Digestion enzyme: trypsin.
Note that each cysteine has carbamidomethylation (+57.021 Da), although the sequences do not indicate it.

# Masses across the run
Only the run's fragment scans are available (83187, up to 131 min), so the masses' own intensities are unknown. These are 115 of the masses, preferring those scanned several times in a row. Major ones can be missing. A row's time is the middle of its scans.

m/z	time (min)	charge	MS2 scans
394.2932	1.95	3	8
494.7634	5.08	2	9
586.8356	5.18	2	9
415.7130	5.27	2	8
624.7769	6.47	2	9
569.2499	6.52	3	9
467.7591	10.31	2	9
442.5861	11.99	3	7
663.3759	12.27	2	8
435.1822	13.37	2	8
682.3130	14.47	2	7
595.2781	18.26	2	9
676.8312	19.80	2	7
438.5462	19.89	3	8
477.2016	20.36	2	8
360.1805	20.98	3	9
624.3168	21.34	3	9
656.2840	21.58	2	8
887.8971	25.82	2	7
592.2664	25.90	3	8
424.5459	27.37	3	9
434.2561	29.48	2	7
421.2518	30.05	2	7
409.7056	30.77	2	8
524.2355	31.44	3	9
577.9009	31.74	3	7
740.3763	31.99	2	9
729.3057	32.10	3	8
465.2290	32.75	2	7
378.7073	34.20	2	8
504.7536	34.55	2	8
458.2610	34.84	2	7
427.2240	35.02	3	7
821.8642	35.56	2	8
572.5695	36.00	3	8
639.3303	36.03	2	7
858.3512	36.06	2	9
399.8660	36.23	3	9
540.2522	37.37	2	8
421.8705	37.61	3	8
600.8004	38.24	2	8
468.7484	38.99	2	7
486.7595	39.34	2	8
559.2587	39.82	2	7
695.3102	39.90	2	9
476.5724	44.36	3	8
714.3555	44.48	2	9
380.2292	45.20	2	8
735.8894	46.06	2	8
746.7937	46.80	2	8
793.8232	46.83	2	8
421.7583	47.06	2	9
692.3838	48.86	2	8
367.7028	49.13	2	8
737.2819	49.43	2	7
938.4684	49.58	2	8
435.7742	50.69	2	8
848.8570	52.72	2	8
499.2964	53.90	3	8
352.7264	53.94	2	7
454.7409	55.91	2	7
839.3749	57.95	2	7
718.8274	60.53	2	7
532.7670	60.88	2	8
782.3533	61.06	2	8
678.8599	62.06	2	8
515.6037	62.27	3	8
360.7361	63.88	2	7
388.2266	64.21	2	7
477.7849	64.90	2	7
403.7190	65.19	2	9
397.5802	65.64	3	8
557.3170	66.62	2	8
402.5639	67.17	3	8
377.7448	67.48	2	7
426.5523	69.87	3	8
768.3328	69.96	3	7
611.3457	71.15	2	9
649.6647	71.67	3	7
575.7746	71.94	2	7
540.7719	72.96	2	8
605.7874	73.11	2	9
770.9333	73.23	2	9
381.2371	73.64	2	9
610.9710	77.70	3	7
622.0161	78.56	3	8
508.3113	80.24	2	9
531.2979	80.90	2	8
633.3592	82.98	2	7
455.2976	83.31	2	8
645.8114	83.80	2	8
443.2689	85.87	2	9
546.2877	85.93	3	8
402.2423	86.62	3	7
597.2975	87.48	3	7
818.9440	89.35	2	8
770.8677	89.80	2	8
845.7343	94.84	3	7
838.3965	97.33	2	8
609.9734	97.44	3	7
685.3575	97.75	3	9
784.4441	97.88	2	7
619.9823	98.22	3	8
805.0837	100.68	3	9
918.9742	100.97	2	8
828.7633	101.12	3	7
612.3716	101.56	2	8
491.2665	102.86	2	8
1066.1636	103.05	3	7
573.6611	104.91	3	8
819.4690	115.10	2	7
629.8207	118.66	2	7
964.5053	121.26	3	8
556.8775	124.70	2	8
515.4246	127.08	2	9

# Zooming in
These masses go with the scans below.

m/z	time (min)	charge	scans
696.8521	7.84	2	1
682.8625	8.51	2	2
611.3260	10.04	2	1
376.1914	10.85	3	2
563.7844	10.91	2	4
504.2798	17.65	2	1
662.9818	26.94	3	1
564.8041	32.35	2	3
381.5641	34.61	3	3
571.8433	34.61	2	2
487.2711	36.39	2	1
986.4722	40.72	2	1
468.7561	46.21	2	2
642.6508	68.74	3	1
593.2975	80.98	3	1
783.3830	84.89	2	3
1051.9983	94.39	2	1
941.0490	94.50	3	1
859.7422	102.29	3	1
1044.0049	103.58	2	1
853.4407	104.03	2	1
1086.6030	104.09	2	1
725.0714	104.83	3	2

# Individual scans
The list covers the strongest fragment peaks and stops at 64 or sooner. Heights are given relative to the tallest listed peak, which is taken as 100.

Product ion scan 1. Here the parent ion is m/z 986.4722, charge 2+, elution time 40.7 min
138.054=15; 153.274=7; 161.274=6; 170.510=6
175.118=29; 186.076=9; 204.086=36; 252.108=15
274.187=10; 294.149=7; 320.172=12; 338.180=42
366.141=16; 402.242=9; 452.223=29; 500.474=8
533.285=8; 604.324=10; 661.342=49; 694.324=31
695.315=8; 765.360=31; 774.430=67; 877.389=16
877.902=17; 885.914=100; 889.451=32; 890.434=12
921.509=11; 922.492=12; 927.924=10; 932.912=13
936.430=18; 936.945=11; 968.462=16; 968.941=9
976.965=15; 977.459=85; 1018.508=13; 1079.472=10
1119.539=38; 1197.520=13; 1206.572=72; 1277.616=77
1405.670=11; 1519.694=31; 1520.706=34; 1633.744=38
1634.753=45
Likeliest peptide: VTHNNQASTEDIGAMQVR isolated at M+1
Reliability: confident, 99%
Fragment ions: 175.12: y1 | 252.11: int. HN | 274.19: y2 | 320.17: b3-H2O | 338.18: b3 | 402.24: y3 | 452.22: b4 | 533.29: y4 | 604.32: y5 | 661.34: y6 | 694.32: b6 | 765.36: b7 | 774.43: y7 | 877.39: y16-NH3^2 | 885.91: y16^2 | 889.45: y8 | 927.92: y17-NH3^2 | 936.43: y17^2 | 976.97: precursor-H2O^2 | 977.46: precursor-NH3^2 | 1018.51: y9 | 1119.54: y10 | 1197.52: b11 | 1206.57: y11 | 1277.62: y12 | 1405.67: y13 | 1519.69: y14 | 1520.71: y14 M+1 | 1633.74: y15 | 1634.75: y15 M+1

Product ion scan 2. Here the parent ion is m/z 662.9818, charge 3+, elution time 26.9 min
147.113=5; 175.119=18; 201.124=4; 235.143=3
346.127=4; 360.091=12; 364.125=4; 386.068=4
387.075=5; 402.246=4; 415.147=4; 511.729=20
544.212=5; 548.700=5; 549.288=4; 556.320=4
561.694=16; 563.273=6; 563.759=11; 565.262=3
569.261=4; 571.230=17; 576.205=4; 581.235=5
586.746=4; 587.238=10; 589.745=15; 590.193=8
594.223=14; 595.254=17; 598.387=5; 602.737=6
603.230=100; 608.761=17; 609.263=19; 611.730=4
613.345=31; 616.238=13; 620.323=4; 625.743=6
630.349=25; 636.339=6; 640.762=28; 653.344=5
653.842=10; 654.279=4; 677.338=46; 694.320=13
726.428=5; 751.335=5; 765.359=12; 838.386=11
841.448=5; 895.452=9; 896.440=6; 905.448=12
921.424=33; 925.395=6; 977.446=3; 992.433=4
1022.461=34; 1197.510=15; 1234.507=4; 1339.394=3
Likeliest peptide: VTHNNQASTEDIGAM[Oxidation]QVR
Reliability: confident, 99%
Fragment ions: 175.12: y1 | 201.12: b2 | 402.25: y3 | 549.29: y4 | 556.32: y5-CH4SO | 613.35: y6-CH4SO | 620.32: y5 | 677.34: y6 | 694.32: b6 | 726.43: y7-CH4SO | 765.36: b7 | 841.45: y8-CH4SO | 905.45: y8 | 1197.51: b11

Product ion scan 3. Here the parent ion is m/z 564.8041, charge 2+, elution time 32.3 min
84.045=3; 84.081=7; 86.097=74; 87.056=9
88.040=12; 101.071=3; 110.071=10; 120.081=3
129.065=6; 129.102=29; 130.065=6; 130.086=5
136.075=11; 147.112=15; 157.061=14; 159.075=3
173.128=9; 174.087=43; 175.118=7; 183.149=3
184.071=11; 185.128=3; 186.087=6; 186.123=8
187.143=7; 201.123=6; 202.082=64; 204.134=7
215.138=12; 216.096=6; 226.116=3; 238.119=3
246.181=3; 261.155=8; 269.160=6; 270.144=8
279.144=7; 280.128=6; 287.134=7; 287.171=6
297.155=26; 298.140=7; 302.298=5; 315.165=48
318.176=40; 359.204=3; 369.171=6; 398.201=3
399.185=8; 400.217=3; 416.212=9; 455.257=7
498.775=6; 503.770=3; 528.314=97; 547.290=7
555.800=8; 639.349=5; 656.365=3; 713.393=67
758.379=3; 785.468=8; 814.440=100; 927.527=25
Likeliest peptide: NSLTGQPIGGGK
Reliability: confident, 99%
Fragment ions: 84.05: imm. Q-NH3 | 84.08: imm. K-NH3 | 86.10: imm. L/I | 87.06: a1 | 101.07: imm. Q | 129.10: y1-H2O | 130.09: y1-NH3 | 147.11: y1 | 159.08: int. TG | 173.13: int. SL-CO | 174.09: a2 | 184.07: b2-H2O | 186.09: int. GQ | 186.12: y2-H2O | 187.14: int. LT-CO | 201.12: int. SL | 202.08: b2 | 204.13: y2 | 215.14: int. LT | 226.12: int. QP | 261.16: y3 | 287.13: int. TGQ | 287.17: a3 | 297.16: b3-H2O | 298.14: b3-NH3 | 315.17: b3 | 318.18: y4 | 398.20: b4-H2O | 399.19: b4-NH3 | 400.22: int. LTGQ | 416.21: b4 | 455.26: y10-H2O^2 | 498.78: y11-H2O^2 | 528.31: y6 | 555.80: precursor-H2O^2 | 639.35: y7-NH3 | 656.37: y7 | 713.39: y8 | 814.44: y9 | 927.53: y10

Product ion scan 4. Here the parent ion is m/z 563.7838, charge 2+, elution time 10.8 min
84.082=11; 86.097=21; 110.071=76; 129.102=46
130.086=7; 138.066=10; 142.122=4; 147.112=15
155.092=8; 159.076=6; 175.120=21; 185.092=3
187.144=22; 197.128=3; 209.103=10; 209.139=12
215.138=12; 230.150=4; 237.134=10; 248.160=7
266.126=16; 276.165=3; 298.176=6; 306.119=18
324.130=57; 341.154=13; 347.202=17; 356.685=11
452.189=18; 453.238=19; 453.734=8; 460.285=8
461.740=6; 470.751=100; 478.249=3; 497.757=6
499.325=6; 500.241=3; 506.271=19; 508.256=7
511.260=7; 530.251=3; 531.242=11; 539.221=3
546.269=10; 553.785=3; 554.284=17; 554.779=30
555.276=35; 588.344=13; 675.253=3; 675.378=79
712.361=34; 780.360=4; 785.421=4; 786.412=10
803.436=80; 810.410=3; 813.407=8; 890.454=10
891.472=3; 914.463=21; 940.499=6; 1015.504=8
Likeliest peptide: DAHQSQIATR
Reliability: confident, 99%
Fragment ions: 86.10: imm. L/I | 110.07: imm. H | 159.08: a2 | 175.12: y1 | 209.10: int. AH | 266.13: int. HQ | 276.17: y2 | 306.12: b3-H2O | 324.13: b3 | 347.20: y3 | 452.19: b4 | 460.29: y4 | 461.74: y8-H2O^2 | 470.75: y8^2 | 497.76: y9-NH3^2 | 506.27: y9^2 | 539.22: b5 | 554.78: precursor-H2O^2 | 555.28: precursor-NH3^2 | 588.34: y5 | 675.38: y6 | 780.36: b7 | 785.42: y7-H2O | 786.41: y7-NH3 | 803.44: y7 | 940.50: y8

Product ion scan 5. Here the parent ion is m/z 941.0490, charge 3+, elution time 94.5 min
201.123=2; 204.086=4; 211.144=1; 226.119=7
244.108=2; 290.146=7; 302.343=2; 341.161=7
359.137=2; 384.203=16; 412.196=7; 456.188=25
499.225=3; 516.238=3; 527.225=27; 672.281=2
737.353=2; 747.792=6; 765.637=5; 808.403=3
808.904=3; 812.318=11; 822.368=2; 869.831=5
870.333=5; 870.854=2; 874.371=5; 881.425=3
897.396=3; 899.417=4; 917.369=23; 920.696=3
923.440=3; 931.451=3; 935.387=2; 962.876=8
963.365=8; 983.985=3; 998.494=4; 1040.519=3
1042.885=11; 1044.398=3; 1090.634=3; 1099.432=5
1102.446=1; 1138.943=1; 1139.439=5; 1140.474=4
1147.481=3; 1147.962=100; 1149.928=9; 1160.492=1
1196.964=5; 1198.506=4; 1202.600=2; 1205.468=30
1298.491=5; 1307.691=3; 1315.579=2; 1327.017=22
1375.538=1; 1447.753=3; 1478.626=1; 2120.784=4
Likeliest peptide: APGWDPLCWDECRGSCPTCPEDR
Reliability: confident, 99%
Fragment ions: 211.14: int. PL | 226.12: b3 | 244.11: int. GW | 290.15: y2 | 341.16: int. PGW | 359.14: int. GWD | 384.20: a4 | 412.20: b4 | 456.19: int. PGWD | 499.23: a5 | 516.24: y4 | 527.23: b5 | 672.28: int. PLCWD | 737.35: b7 | 747.79: y12^2 | 812.32: y13^2 | 869.83: y14^2 | 870.33: y14^2 M+1 | 874.37: y7 | 897.40: b8 | 917.37: y22^3 | 935.39: precursor-NH3^3 | 962.88: y15^2 | 1042.89: y16^2 | 1099.43: y17^2 | 1138.94: y18-H2O^2 | 1139.44: y18-NH3^2 | 1147.96: y18^2 | 1196.96: y19-NH3^2 | 1198.51: b10 | 1205.47: y19^2 | 1298.49: y20^2 | 1327.02: y21^2 | 1375.54: y22^2

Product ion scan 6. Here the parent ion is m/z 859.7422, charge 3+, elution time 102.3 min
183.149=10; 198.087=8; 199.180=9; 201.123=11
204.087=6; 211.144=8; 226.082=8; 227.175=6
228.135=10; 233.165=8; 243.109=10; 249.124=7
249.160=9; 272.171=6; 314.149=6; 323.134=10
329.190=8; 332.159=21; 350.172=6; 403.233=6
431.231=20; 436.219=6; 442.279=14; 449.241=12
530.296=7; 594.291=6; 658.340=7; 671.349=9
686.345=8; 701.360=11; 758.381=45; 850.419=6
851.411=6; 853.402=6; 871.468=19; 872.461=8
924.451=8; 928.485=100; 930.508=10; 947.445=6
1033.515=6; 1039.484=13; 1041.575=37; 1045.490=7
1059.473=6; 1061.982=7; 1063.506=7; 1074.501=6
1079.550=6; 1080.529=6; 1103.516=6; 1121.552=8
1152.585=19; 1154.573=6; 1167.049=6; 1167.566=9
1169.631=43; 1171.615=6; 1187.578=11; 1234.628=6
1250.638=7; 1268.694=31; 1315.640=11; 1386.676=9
Likeliest peptide: QNPLYEDTDLAYLDTHYYGGVK isolated at M+2
Reliability: fairly confident, 90%
Fragment ions: 226.08: b2-NH3 | 243.11: b2 | 323.13: b3-NH3 | 436.22: b4-NH3 | 686.35: y6 | 853.40: precursor-NH3^3 | 924.45: y8 | 1039.48: y9 | 1061.98: y18^2 | 1152.59: y10 | 1167.05: y20^2 | 1315.64: y11 | 1386.68: y12

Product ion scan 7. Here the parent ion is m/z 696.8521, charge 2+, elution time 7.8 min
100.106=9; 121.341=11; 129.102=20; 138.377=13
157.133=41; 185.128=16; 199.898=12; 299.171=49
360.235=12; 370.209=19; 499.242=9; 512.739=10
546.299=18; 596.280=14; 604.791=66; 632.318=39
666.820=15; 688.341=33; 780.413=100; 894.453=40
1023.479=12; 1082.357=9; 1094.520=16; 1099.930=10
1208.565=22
Likeliest peptide: AINAENPHGEKGR
Reliability: confident, 99%
Fragment ions: 157.13: a2 | 185.13: b2 | 299.17: b3 | 360.24: y3 | 370.21: b4 | 546.30: y5 | 596.28: y11-NH3^2 | 604.79: y11^2 | 688.34: precursor-NH3^2 | 780.41: y7 | 894.45: y8 | 1094.52: y10 | 1208.57: y11

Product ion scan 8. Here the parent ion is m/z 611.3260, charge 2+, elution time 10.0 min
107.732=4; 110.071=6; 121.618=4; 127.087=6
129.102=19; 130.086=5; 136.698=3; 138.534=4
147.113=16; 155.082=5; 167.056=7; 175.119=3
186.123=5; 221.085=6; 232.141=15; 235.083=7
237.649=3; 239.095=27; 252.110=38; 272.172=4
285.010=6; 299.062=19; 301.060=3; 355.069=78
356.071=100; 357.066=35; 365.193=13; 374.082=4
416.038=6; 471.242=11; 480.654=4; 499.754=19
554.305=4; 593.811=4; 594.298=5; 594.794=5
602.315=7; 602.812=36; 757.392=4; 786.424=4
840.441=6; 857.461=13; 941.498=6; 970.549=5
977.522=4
Likeliest peptide: NHLAGTAQ[Deamidated]RPR
Reliability: fairly confident, 95%
Fragment ions: 110.07: imm. H | 175.12: y1 | 235.08: b2-NH3 | 252.11: b2 | 272.17: y2 | 365.19: b3 | 554.31: y10^2 | 594.30: b6 | 602.81: precursor-NH3^2 | 786.42: y7 | 840.44: y8-NH3 | 857.46: y8 | 970.55: y9

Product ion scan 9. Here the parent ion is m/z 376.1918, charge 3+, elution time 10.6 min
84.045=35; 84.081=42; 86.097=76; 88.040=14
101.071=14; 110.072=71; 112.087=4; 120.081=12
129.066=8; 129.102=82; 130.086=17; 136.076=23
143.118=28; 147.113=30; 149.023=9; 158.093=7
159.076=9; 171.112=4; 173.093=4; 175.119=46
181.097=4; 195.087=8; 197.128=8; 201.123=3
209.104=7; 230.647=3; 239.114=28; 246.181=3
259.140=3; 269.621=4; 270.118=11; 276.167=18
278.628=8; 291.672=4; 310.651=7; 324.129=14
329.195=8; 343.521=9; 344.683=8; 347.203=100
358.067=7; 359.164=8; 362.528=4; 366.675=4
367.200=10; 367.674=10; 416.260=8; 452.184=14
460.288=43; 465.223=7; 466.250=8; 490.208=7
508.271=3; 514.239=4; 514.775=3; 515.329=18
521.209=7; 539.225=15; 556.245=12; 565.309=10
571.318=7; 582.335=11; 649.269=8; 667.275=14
The same neutral mass as scan 4, in a different charge state and at about the same time. Shared peaks include that scan's b3, b4, b5, y1, y2, y3 and y4.
Likeliest peptide: DAHQSQIATR
Reliability: confident, 99%
Fragment ions: 84.05: imm. Q-NH3 | 86.10: imm. L/I | 88.04: a1 | 101.07: imm. Q | 110.07: imm. H | 112.09: imm. R-NH3 | 158.09: y1-NH3 | 159.08: a2 | 173.09: int. AT | 175.12: y1 | 209.10: int. AH | 230.65: y4^2 | 259.14: y2-NH3 | 276.17: y2 | 324.13: b3 | 329.20: y3-H2O | 347.20: y3 | 452.18: b4 | 460.29: y4 | 521.21: b5-H2O | 539.23: b5 | 571.32: y5-NH3 | 649.27: b6-H2O | 667.28: b6

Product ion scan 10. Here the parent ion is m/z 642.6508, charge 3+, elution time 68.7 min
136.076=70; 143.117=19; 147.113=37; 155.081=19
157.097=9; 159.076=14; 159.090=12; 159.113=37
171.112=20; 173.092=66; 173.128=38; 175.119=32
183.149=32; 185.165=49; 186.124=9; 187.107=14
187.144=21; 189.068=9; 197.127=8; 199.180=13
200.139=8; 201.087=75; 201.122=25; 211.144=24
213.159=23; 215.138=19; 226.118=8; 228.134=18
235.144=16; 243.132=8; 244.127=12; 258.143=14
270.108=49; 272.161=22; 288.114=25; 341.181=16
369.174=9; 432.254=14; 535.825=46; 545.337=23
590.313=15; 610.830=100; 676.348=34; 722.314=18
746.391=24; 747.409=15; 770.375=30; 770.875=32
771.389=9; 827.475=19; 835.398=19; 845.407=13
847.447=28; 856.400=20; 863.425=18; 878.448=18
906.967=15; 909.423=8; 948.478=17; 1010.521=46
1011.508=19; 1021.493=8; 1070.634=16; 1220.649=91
Likeliest peptide: AESVGMMPIYTGVKGEEK
Reliability: confident, 99%
Fragment ions: 136.08: imm. Y | 147.11: y1 | 157.10: int. VG | 159.08: int. TG | 159.11: int. SV-CO | 173.09: a2 | 183.15: int. PI-CO | 186.12: int. KG | 187.11: int. SV | 189.07: int. GM | 201.09: b2 | 211.14: int. PI | 226.12: int. SVG-H2O | 244.13: int. SVG | 258.14: y2-H2O | 270.11: b3-H2O | 288.11: b3 | 369.17: b4-H2O | 590.31: y5 | 610.83: y11^2 | 676.35: y12^2 | 746.39: y7 | 770.38: y14^2 | 770.88: y14^2 M+1 | 847.45: y8 | 863.43: y16^2 | 1010.52: y9 | 1220.65: y11

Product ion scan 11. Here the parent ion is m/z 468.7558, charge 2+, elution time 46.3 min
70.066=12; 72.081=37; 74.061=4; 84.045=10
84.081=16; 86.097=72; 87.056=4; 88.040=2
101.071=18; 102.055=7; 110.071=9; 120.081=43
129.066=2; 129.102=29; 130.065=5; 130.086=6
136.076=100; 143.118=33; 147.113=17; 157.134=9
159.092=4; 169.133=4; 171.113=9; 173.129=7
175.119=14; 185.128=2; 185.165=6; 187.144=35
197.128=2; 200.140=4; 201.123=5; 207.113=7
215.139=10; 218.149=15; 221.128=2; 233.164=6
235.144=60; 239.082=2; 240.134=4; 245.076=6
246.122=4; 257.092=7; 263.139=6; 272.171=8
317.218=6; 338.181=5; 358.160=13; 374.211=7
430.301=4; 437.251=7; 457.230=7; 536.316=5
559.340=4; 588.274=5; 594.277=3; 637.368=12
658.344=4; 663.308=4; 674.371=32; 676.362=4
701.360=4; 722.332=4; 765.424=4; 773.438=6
Likeliest peptide: YVDELVAK
Reliability: confident, 99%
Fragment ions: 72.08: imm. V | 84.05: imm. E-H2O | 84.08: imm. K-NH3 | 86.10: imm. L/I | 88.04: imm. D | 102.06: imm. E | 129.10: y1-H2O | 130.09: y1-NH3 | 136.08: imm. Y | 143.12: int. VA-CO | 147.11: y1 | 171.11: int. VA | 200.14: y2-H2O | 201.12: y2-NH3 | 218.15: y2 | 235.14: a2 | 245.08: int. DE | 263.14: b2 | 317.22: y3 | 358.16: int. DEL | 430.30: y4 | 457.23: int. VDEL | 559.34: y5 | 674.37: y6 | 773.44: y7

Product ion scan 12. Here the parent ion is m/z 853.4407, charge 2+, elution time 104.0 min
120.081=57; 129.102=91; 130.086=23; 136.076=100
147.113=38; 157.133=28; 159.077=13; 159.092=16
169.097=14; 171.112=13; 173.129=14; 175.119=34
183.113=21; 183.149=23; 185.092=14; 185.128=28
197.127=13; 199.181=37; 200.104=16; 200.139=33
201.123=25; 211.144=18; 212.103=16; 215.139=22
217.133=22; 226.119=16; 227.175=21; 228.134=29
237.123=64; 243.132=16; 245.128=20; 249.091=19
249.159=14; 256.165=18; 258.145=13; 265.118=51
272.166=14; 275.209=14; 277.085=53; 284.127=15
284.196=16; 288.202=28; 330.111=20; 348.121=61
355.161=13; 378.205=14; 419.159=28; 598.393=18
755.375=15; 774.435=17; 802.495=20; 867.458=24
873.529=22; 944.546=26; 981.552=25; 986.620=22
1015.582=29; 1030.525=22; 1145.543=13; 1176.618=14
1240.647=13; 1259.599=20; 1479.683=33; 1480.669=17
Likeliest peptide: EAM[Oxidation]ESGVLAGFPVVGVK
Reliability: fairly confident, 90%
Fragment ions: 120.08: imm. F | 129.10: y1-H2O | 130.09: y1-NH3 | 147.11: y1 | 284.13: b3-CH4SO | 330.11: b3-H2O | 348.12: b3 | 598.39: y6 | 802.50: y8 | 873.53: y9 | 986.62: y10

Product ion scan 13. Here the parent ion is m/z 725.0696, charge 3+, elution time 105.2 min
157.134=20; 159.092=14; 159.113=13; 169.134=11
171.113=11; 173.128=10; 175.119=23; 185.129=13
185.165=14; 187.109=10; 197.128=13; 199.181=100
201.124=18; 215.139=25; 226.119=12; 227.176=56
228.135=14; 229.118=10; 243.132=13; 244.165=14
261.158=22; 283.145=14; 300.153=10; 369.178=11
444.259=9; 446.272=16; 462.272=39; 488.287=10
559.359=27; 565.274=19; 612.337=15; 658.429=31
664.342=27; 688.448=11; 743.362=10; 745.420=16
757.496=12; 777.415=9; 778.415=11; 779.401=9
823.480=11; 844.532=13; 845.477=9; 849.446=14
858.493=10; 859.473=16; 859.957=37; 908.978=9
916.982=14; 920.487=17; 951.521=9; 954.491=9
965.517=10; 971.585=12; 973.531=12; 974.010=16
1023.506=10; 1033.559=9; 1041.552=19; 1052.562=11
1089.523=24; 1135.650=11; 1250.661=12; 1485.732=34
Likeliest peptide: ILLNPQDKDGSFSVVITGLR isolated at M+1
Reliability: leaning, 80%
Could also be: ILLN[Deamidated]PQDKDGSFSVVITGLR - doubtful, 5%
The 1 Da shift has two readings: isotope or deamidation.
Fragment ions for the first candidate: 175.12: y1 | 199.18: a2 | 227.18: b2 | 446.27: y4 | 559.36: y5 | 658.43: y6 | 757.50: y7 | 777.42: b7-NH3 | 778.42: b7-NH3 M+1 | 844.53: y8 | 859.96: y16^2 | 916.98: y17^2 | 973.53: y18^2 | 1135.65: y11 | 1250.66: y12

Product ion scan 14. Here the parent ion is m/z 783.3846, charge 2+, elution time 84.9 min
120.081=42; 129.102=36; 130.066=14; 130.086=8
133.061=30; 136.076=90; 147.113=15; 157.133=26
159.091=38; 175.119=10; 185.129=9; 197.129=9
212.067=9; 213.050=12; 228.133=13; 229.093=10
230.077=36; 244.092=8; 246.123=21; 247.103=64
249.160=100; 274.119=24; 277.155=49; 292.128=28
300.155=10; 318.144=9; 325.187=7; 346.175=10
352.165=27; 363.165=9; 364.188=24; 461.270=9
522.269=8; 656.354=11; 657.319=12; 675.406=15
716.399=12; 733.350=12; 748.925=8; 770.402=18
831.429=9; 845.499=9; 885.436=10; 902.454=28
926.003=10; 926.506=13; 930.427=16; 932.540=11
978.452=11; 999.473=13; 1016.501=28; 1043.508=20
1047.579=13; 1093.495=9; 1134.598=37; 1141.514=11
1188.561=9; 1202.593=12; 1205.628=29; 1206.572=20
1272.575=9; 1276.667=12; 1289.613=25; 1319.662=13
Likeliest peptide: LYSWNGEDKLINN
Reliability: confident, 99%
Fragment ions: 133.06: y1 | 136.08: imm. Y | 159.09: imm. W | 228.13: int. IN | 229.09: y2-H2O | 230.08: y2-NH3 | 246.12: int. SW-CO | 247.10: y2 | 249.16: a2 | 274.12: int. SW | 277.16: b2 | 346.18: b3-H2O | 364.19: b3 | 716.40: y6 | 885.44: y8-NH3 | 902.45: y8 | 999.47: y9-NH3 | 1016.50: y9 | 1093.50: b9 | 1188.56: b10-H2O | 1206.57: b10 | 1272.58: y11-NH3 | 1289.61: y11 | 1319.66: b11

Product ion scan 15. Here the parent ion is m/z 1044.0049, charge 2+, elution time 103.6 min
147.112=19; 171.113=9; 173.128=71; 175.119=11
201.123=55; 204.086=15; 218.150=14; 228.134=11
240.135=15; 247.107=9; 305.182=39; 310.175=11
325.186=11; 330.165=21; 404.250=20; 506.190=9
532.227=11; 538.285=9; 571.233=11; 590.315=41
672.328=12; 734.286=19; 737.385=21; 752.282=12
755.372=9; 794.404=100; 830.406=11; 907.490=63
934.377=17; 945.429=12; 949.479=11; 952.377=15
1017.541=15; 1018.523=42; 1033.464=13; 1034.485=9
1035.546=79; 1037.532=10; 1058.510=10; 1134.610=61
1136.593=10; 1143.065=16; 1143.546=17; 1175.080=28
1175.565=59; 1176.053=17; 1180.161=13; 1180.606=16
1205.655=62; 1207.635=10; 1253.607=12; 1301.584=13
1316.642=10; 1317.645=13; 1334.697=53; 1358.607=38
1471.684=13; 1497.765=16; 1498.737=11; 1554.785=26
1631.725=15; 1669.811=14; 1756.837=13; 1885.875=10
Likeliest peptide: GLATLCIGGGMGCSTIVEKY
Reliability: fairly confident, 90%
Fragment ions: 171.11: b2 | 310.18: y2 | 325.19: b4-H2O | 538.29: y4 | 1301.58: y12 | 1358.61: y13 | 1471.68: y14 | 1631.73: y15
Further peaks fit a co-eluting peptide: VLHEEFPDVNPEYDFNQIDSAPEEAAR [z=3] - 175.12: y1 | 672.33: y6 | 755.37: b6 | 945.43: y9 | 1058.51: y10

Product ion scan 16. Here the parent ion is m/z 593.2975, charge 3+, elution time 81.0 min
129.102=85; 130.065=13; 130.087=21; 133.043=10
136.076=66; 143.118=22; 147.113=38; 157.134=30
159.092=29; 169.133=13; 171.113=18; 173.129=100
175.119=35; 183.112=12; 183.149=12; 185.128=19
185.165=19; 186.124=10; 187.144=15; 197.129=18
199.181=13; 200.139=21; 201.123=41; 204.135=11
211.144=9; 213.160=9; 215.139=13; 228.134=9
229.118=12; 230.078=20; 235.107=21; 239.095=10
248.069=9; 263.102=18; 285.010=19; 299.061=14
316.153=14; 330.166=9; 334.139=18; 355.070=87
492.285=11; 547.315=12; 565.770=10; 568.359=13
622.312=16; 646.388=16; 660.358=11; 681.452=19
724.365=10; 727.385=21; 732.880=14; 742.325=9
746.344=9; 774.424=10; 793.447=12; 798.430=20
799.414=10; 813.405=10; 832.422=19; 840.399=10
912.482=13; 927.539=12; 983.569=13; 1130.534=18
Likeliest peptide: SIDFALSNMASSHIQR isolated at M+1
Reliability: fairly confident, 85%
Fragment ions: 173.13: a2 | 175.12: y1 | 183.11: b2-H2O | 201.12: b2 | 316.15: b3 | 334.14: int. DFA | 565.77: y10^2 | 622.31: y11^2 | 727.39: y6 | 798.43: y7 | 1130.53: y10

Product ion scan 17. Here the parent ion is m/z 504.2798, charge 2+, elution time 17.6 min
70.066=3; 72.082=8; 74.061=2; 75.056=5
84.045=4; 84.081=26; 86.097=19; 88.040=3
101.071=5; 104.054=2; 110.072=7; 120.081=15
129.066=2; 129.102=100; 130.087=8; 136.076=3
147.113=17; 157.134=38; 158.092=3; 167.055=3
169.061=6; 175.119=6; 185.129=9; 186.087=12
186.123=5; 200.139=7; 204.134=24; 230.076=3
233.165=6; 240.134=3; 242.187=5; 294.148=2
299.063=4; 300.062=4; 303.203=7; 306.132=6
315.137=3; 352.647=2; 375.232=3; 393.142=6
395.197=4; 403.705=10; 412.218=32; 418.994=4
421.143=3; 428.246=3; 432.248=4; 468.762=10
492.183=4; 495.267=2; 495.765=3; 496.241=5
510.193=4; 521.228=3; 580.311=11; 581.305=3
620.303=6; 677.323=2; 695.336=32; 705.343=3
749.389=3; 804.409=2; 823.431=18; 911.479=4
Likeliest peptide: ALKDGGYVGK
Reliability: confident, 99%
Fragment ions: 72.08: imm. V | 84.08: imm. K-NH3 | 86.10: imm. L/I | 88.04: imm. D | 129.10: y1-H2O | 130.09: y1-NH3 | 136.08: imm. Y | 147.11: y1 | 157.13: a2 | 185.13: b2 | 186.12: y2-H2O | 204.13: y2 | 230.08: int. DGG | 242.19: int. LK | 303.20: y3 | 393.14: int. DGGY | 403.71: y8-NH3^2 | 412.22: y8^2 | 428.25: b4 | 468.76: y9^2 | 495.77: precursor-NH3^2 | 580.31: y6 | 677.32: y7-H2O | 695.34: y7 | 823.43: y8

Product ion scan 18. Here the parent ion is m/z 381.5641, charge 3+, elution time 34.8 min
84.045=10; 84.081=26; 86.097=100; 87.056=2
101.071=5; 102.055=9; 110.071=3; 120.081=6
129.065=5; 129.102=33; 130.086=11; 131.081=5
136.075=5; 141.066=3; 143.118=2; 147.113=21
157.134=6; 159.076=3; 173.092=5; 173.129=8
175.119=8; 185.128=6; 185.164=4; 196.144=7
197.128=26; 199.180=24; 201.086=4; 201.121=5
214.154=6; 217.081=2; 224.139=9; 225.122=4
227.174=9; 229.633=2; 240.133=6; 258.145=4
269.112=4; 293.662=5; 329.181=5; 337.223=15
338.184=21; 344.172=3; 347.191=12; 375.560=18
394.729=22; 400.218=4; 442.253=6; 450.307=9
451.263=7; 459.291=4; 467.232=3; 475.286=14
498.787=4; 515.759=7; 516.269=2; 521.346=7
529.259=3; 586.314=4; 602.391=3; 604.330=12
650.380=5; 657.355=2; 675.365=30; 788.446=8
Likeliest peptide: QLLLAEKAEK
Reliability: confident, 99%
Fragment ions: 84.05: imm. E-H2O | 84.08: imm. K-NH3 | 86.10: imm. L/I | 101.07: a1 | 102.06: imm. E | 129.10: y1-H2O | 130.09: y1-NH3 | 147.11: y1 | 157.13: int. LA-CO | 173.09: int. AE-CO | 185.13: int. LA | 199.18: int. LL-CO | 201.09: int. AE | 214.15: a2 | 224.14: b2-H2O | 225.12: b2-NH3 | 227.17: int. LL | 229.63: y4-NH3^2 | 258.15: y2-H2O | 293.66: y5-H2O^2 | 329.18: y3-H2O | 337.22: b3-H2O | 338.18: y6^2 | 347.19: y3 | 375.56: precursor-H2O^3 | 394.73: y7^2 | 400.22: int. AEKA | 450.31: b4-H2O | 451.26: y8^2 | 475.29: y4 | 498.79: b9^2 | 521.35: b5-H2O | 586.31: y5-H2O | 604.33: y5 | 650.38: b6-H2O | 657.36: y6-H2O | 675.37: y6 | 788.45: y7

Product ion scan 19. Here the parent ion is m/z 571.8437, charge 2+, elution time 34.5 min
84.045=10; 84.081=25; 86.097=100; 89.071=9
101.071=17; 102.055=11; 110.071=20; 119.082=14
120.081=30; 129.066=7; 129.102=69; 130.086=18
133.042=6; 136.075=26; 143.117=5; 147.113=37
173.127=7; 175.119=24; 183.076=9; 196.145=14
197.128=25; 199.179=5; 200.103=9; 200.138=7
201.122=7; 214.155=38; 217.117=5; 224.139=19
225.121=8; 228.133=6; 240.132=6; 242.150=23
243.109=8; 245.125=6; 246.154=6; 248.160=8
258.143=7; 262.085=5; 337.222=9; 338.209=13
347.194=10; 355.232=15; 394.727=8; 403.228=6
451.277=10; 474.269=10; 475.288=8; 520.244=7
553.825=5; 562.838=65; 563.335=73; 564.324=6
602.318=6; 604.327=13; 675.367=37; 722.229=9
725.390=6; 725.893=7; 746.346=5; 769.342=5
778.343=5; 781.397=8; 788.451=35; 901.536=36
Same neutral mass as scan 18, in a different charge state and at about the same time. Recurring here: scan 18's y1, y3, y4, y5, y6, y7 and y7^2.
Likeliest peptide: QLLLAEKAEK
Reliability: confident, 99%
Fragment ions: 84.05: imm. E-H2O | 84.08: imm. K-NH3 | 86.10: imm. L/I | 101.07: a1 | 102.06: imm. E | 129.10: y1-H2O | 130.09: y1-NH3 | 147.11: y1 | 200.14: int. KA | 214.16: a2 | 224.14: b2-H2O | 225.12: b2-NH3 | 242.15: b2 | 258.14: y2-H2O | 337.22: b3-H2O | 338.21: b3-NH3 | 347.19: y3 | 355.23: b3 | 394.73: y7^2 | 451.28: y8^2 | 475.29: y4 | 562.84: precursor-H2O^2 | 563.34: precursor-NH3^2 | 604.33: y5 | 675.37: y6 | 788.45: y7 | 901.54: y8

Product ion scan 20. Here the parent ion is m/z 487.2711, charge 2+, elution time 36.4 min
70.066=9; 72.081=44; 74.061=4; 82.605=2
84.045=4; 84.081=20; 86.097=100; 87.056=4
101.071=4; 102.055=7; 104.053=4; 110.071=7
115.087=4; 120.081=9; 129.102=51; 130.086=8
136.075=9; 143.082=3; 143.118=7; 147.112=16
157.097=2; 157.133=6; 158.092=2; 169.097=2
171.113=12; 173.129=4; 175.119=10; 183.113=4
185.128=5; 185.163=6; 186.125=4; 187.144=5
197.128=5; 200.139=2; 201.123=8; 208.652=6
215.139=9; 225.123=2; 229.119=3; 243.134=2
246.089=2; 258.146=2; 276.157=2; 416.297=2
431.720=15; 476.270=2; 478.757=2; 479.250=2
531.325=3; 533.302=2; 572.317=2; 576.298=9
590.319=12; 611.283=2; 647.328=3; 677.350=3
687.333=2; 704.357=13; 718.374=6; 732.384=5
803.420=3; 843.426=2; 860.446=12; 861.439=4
Likeliest peptide: IGVNGGSLEK
Reliability: confident, 98%
Fragment ions: 72.08: imm. V | 84.05: imm. E-H2O | 84.08: imm. K-NH3 | 86.10: imm. L/I | 87.06: imm. N | 102.06: imm. E | 129.10: y1-H2O | 130.09: y1-NH3 | 143.12: a2 | 147.11: y1 | 157.10: int. GV | 171.11: b2 | 173.13: int. SL-CO | 183.11: int. SL-H2O | 201.12: int. SL | 215.14: int. LE-CO | 225.12: int. LE-H2O | 243.13: int. LE | 258.15: y2-H2O | 276.16: y2 | 476.27: y4 | 478.76: precursor-NH3^2 | 533.30: y5 | 590.32: y6 | 687.33: y7-NH3 | 704.36: y7 | 803.42: y8 | 843.43: y9-NH3 | 860.45: y9

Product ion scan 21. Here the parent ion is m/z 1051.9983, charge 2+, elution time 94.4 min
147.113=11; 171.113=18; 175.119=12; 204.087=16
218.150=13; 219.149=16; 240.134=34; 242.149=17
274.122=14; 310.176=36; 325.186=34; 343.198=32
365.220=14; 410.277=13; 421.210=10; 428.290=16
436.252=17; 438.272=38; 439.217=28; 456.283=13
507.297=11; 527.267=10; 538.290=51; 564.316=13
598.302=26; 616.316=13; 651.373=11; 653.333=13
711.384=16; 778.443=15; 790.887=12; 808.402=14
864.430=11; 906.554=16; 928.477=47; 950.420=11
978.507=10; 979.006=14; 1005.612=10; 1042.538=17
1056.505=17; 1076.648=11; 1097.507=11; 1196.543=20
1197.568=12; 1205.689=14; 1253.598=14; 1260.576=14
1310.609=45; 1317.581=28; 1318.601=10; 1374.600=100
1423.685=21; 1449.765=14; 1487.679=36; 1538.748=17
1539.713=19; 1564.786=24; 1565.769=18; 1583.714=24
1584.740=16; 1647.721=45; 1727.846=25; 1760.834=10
Relative to scan 15, this peptide measures about 15.99 Da heavier. The peaks in common include that scan's b2, y2 and y4. Shifted by that mass: that scan's y12 to 1317.58, y13 to 1374.60, y14 to 1487.68, y15 to 1647.72.
Likeliest peptide: GLATLCIGGGM[Oxidation]GCSTIVEKY
Reliability: confident, 99%
Fragment ions: 171.11: b2 | 242.15: b3 | 274.12: int. LC | 310.18: y2 | 325.19: b4-H2O | 343.20: b4 | 421.21: y3-H2O | 428.29: a5 | 438.27: b5-H2O | 439.22: y3 | 456.28: b5 | 538.29: y4 | 598.30: b6-H2O | 616.32: b6 | 651.37: y5 | 711.38: b7-H2O | 1056.51: y9 | 1260.58: y11 | 1310.61: y13-CH4SO | 1317.58: y12 | 1374.60: y13 | 1423.69: y14-CH4SO | 1487.68: y14 | 1583.71: y15-CH4SO | 1647.72: y15 | 1760.83: y16

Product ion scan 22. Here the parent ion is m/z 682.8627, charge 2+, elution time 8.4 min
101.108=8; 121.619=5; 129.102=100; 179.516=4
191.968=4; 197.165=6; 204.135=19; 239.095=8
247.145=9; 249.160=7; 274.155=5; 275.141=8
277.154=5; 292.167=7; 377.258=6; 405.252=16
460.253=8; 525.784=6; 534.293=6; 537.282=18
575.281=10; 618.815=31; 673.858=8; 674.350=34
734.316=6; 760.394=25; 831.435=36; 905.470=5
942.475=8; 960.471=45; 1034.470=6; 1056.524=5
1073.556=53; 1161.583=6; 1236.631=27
Likeliest peptide: KYLENSRTPEK
Reliability: fairly confident, 85%
Fragment ions: 101.11: a1 | 129.10: y1-H2O | 249.16: int. YL-CO | 274.16: b2-H2O | 275.14: b2-NH3 | 277.15: int. YL | 292.17: b2 | 377.26: a3 | 405.25: b3 | 534.29: b4 | 537.28: y9^2 | 618.82: y10^2 | 673.86: precursor-H2O^2 | 674.35: precursor-NH3^2 | 831.44: y7 | 942.48: y8-H2O | 960.47: y8 | 1056.52: y9-NH3 | 1073.56: y9 | 1236.63: y10

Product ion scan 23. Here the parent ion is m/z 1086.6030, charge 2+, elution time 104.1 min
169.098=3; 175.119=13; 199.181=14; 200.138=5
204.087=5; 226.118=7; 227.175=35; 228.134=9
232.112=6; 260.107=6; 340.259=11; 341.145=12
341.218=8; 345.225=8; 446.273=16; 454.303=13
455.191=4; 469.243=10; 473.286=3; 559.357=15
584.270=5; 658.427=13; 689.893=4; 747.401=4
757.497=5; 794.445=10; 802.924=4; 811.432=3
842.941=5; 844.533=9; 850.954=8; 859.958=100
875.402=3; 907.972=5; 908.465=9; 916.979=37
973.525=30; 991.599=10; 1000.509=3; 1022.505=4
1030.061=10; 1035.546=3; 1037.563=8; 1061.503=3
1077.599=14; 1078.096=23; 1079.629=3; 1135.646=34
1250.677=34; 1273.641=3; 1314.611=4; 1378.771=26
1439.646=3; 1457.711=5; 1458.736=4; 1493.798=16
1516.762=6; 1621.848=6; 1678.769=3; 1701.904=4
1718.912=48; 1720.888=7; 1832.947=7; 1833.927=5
Likeliest peptide: ILLNPQDKDGSFSVVITGLR
Reliability: confident, 99%
Fragment ions: 175.12: y1 | 199.18: a2 | 200.14: int. LN-CO | 226.12: int. PQ | 227.18: b2 | 228.13: int. LN | 340.26: b3 | 341.15: int. PQD | 341.22: int. LLN | 345.23: y3 | 446.27: y4 | 454.30: b4 | 455.19: int. NPQD | 469.24: int. PQDK | 559.36: y5 | 584.27: int. PQDKD | 658.43: y6 | 689.89: y13^2 | 747.40: y14^2 | 757.50: y7 | 794.45: b7 | 802.92: y15-NH3^2 | 811.43: y15^2 | 844.53: y8 | 850.95: y16-H2O^2 | 859.96: y16^2 | 907.97: y17-H2O^2 | 908.47: y17-NH3^2 | 916.98: y17^2 | 973.53: y18^2 | 991.60: y9 | 1030.06: y19^2 | 1037.56: b9 | 1077.60: precursor-H2O^2 | 1078.10: precursor-NH3^2 | 1135.65: y11 | 1250.68: y12 | 1378.77: y13 | 1493.80: y14 | 1621.85: y15 | 1718.91: y16 | 1832.95: y17

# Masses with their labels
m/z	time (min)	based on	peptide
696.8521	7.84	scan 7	AINAENPHGEKGR
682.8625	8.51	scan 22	KYLENSRTPEK
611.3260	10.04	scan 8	NHLAGTAQ[Deamidated]RPR
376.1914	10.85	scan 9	DAHQSQIATR
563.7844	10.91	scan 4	DAHQSQIATR
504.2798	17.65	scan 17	ALKDGGYVGK
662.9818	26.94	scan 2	VTHNNQASTEDIGAM[Oxidation]QVR
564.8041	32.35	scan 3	NSLTGQPIGGGK
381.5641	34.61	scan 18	QLLLAEKAEK
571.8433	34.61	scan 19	QLLLAEKAEK
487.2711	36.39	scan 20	IGVNGGSLEK
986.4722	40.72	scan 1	VTHNNQASTEDIGAMQVR isolated at M+1
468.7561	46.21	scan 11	YVDELVAK
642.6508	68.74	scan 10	AESVGMMPIYTGVKGEEK
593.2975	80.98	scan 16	SIDFALSNMASSHIQR isolated at M+1
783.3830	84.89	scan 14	LYSWNGEDKLINN
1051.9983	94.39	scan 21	GLATLCIGGGM[Oxidation]GCSTIVEKY
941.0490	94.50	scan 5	APGWDPLCWDECRGSCPTCPEDR
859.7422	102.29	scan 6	QNPLYEDTDLAYLDTHYYGGVK isolated at M+2
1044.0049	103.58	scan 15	GLATLCIGGGMGCSTIVEKY
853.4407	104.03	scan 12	EAM[Oxidation]ESGVLAGFPVVGVK
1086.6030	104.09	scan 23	ILLNPQDKDGSFSVVITGLR
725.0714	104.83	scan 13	ILLNPQDKDGSFSVVITGLR isolated at M+1 (uncertain)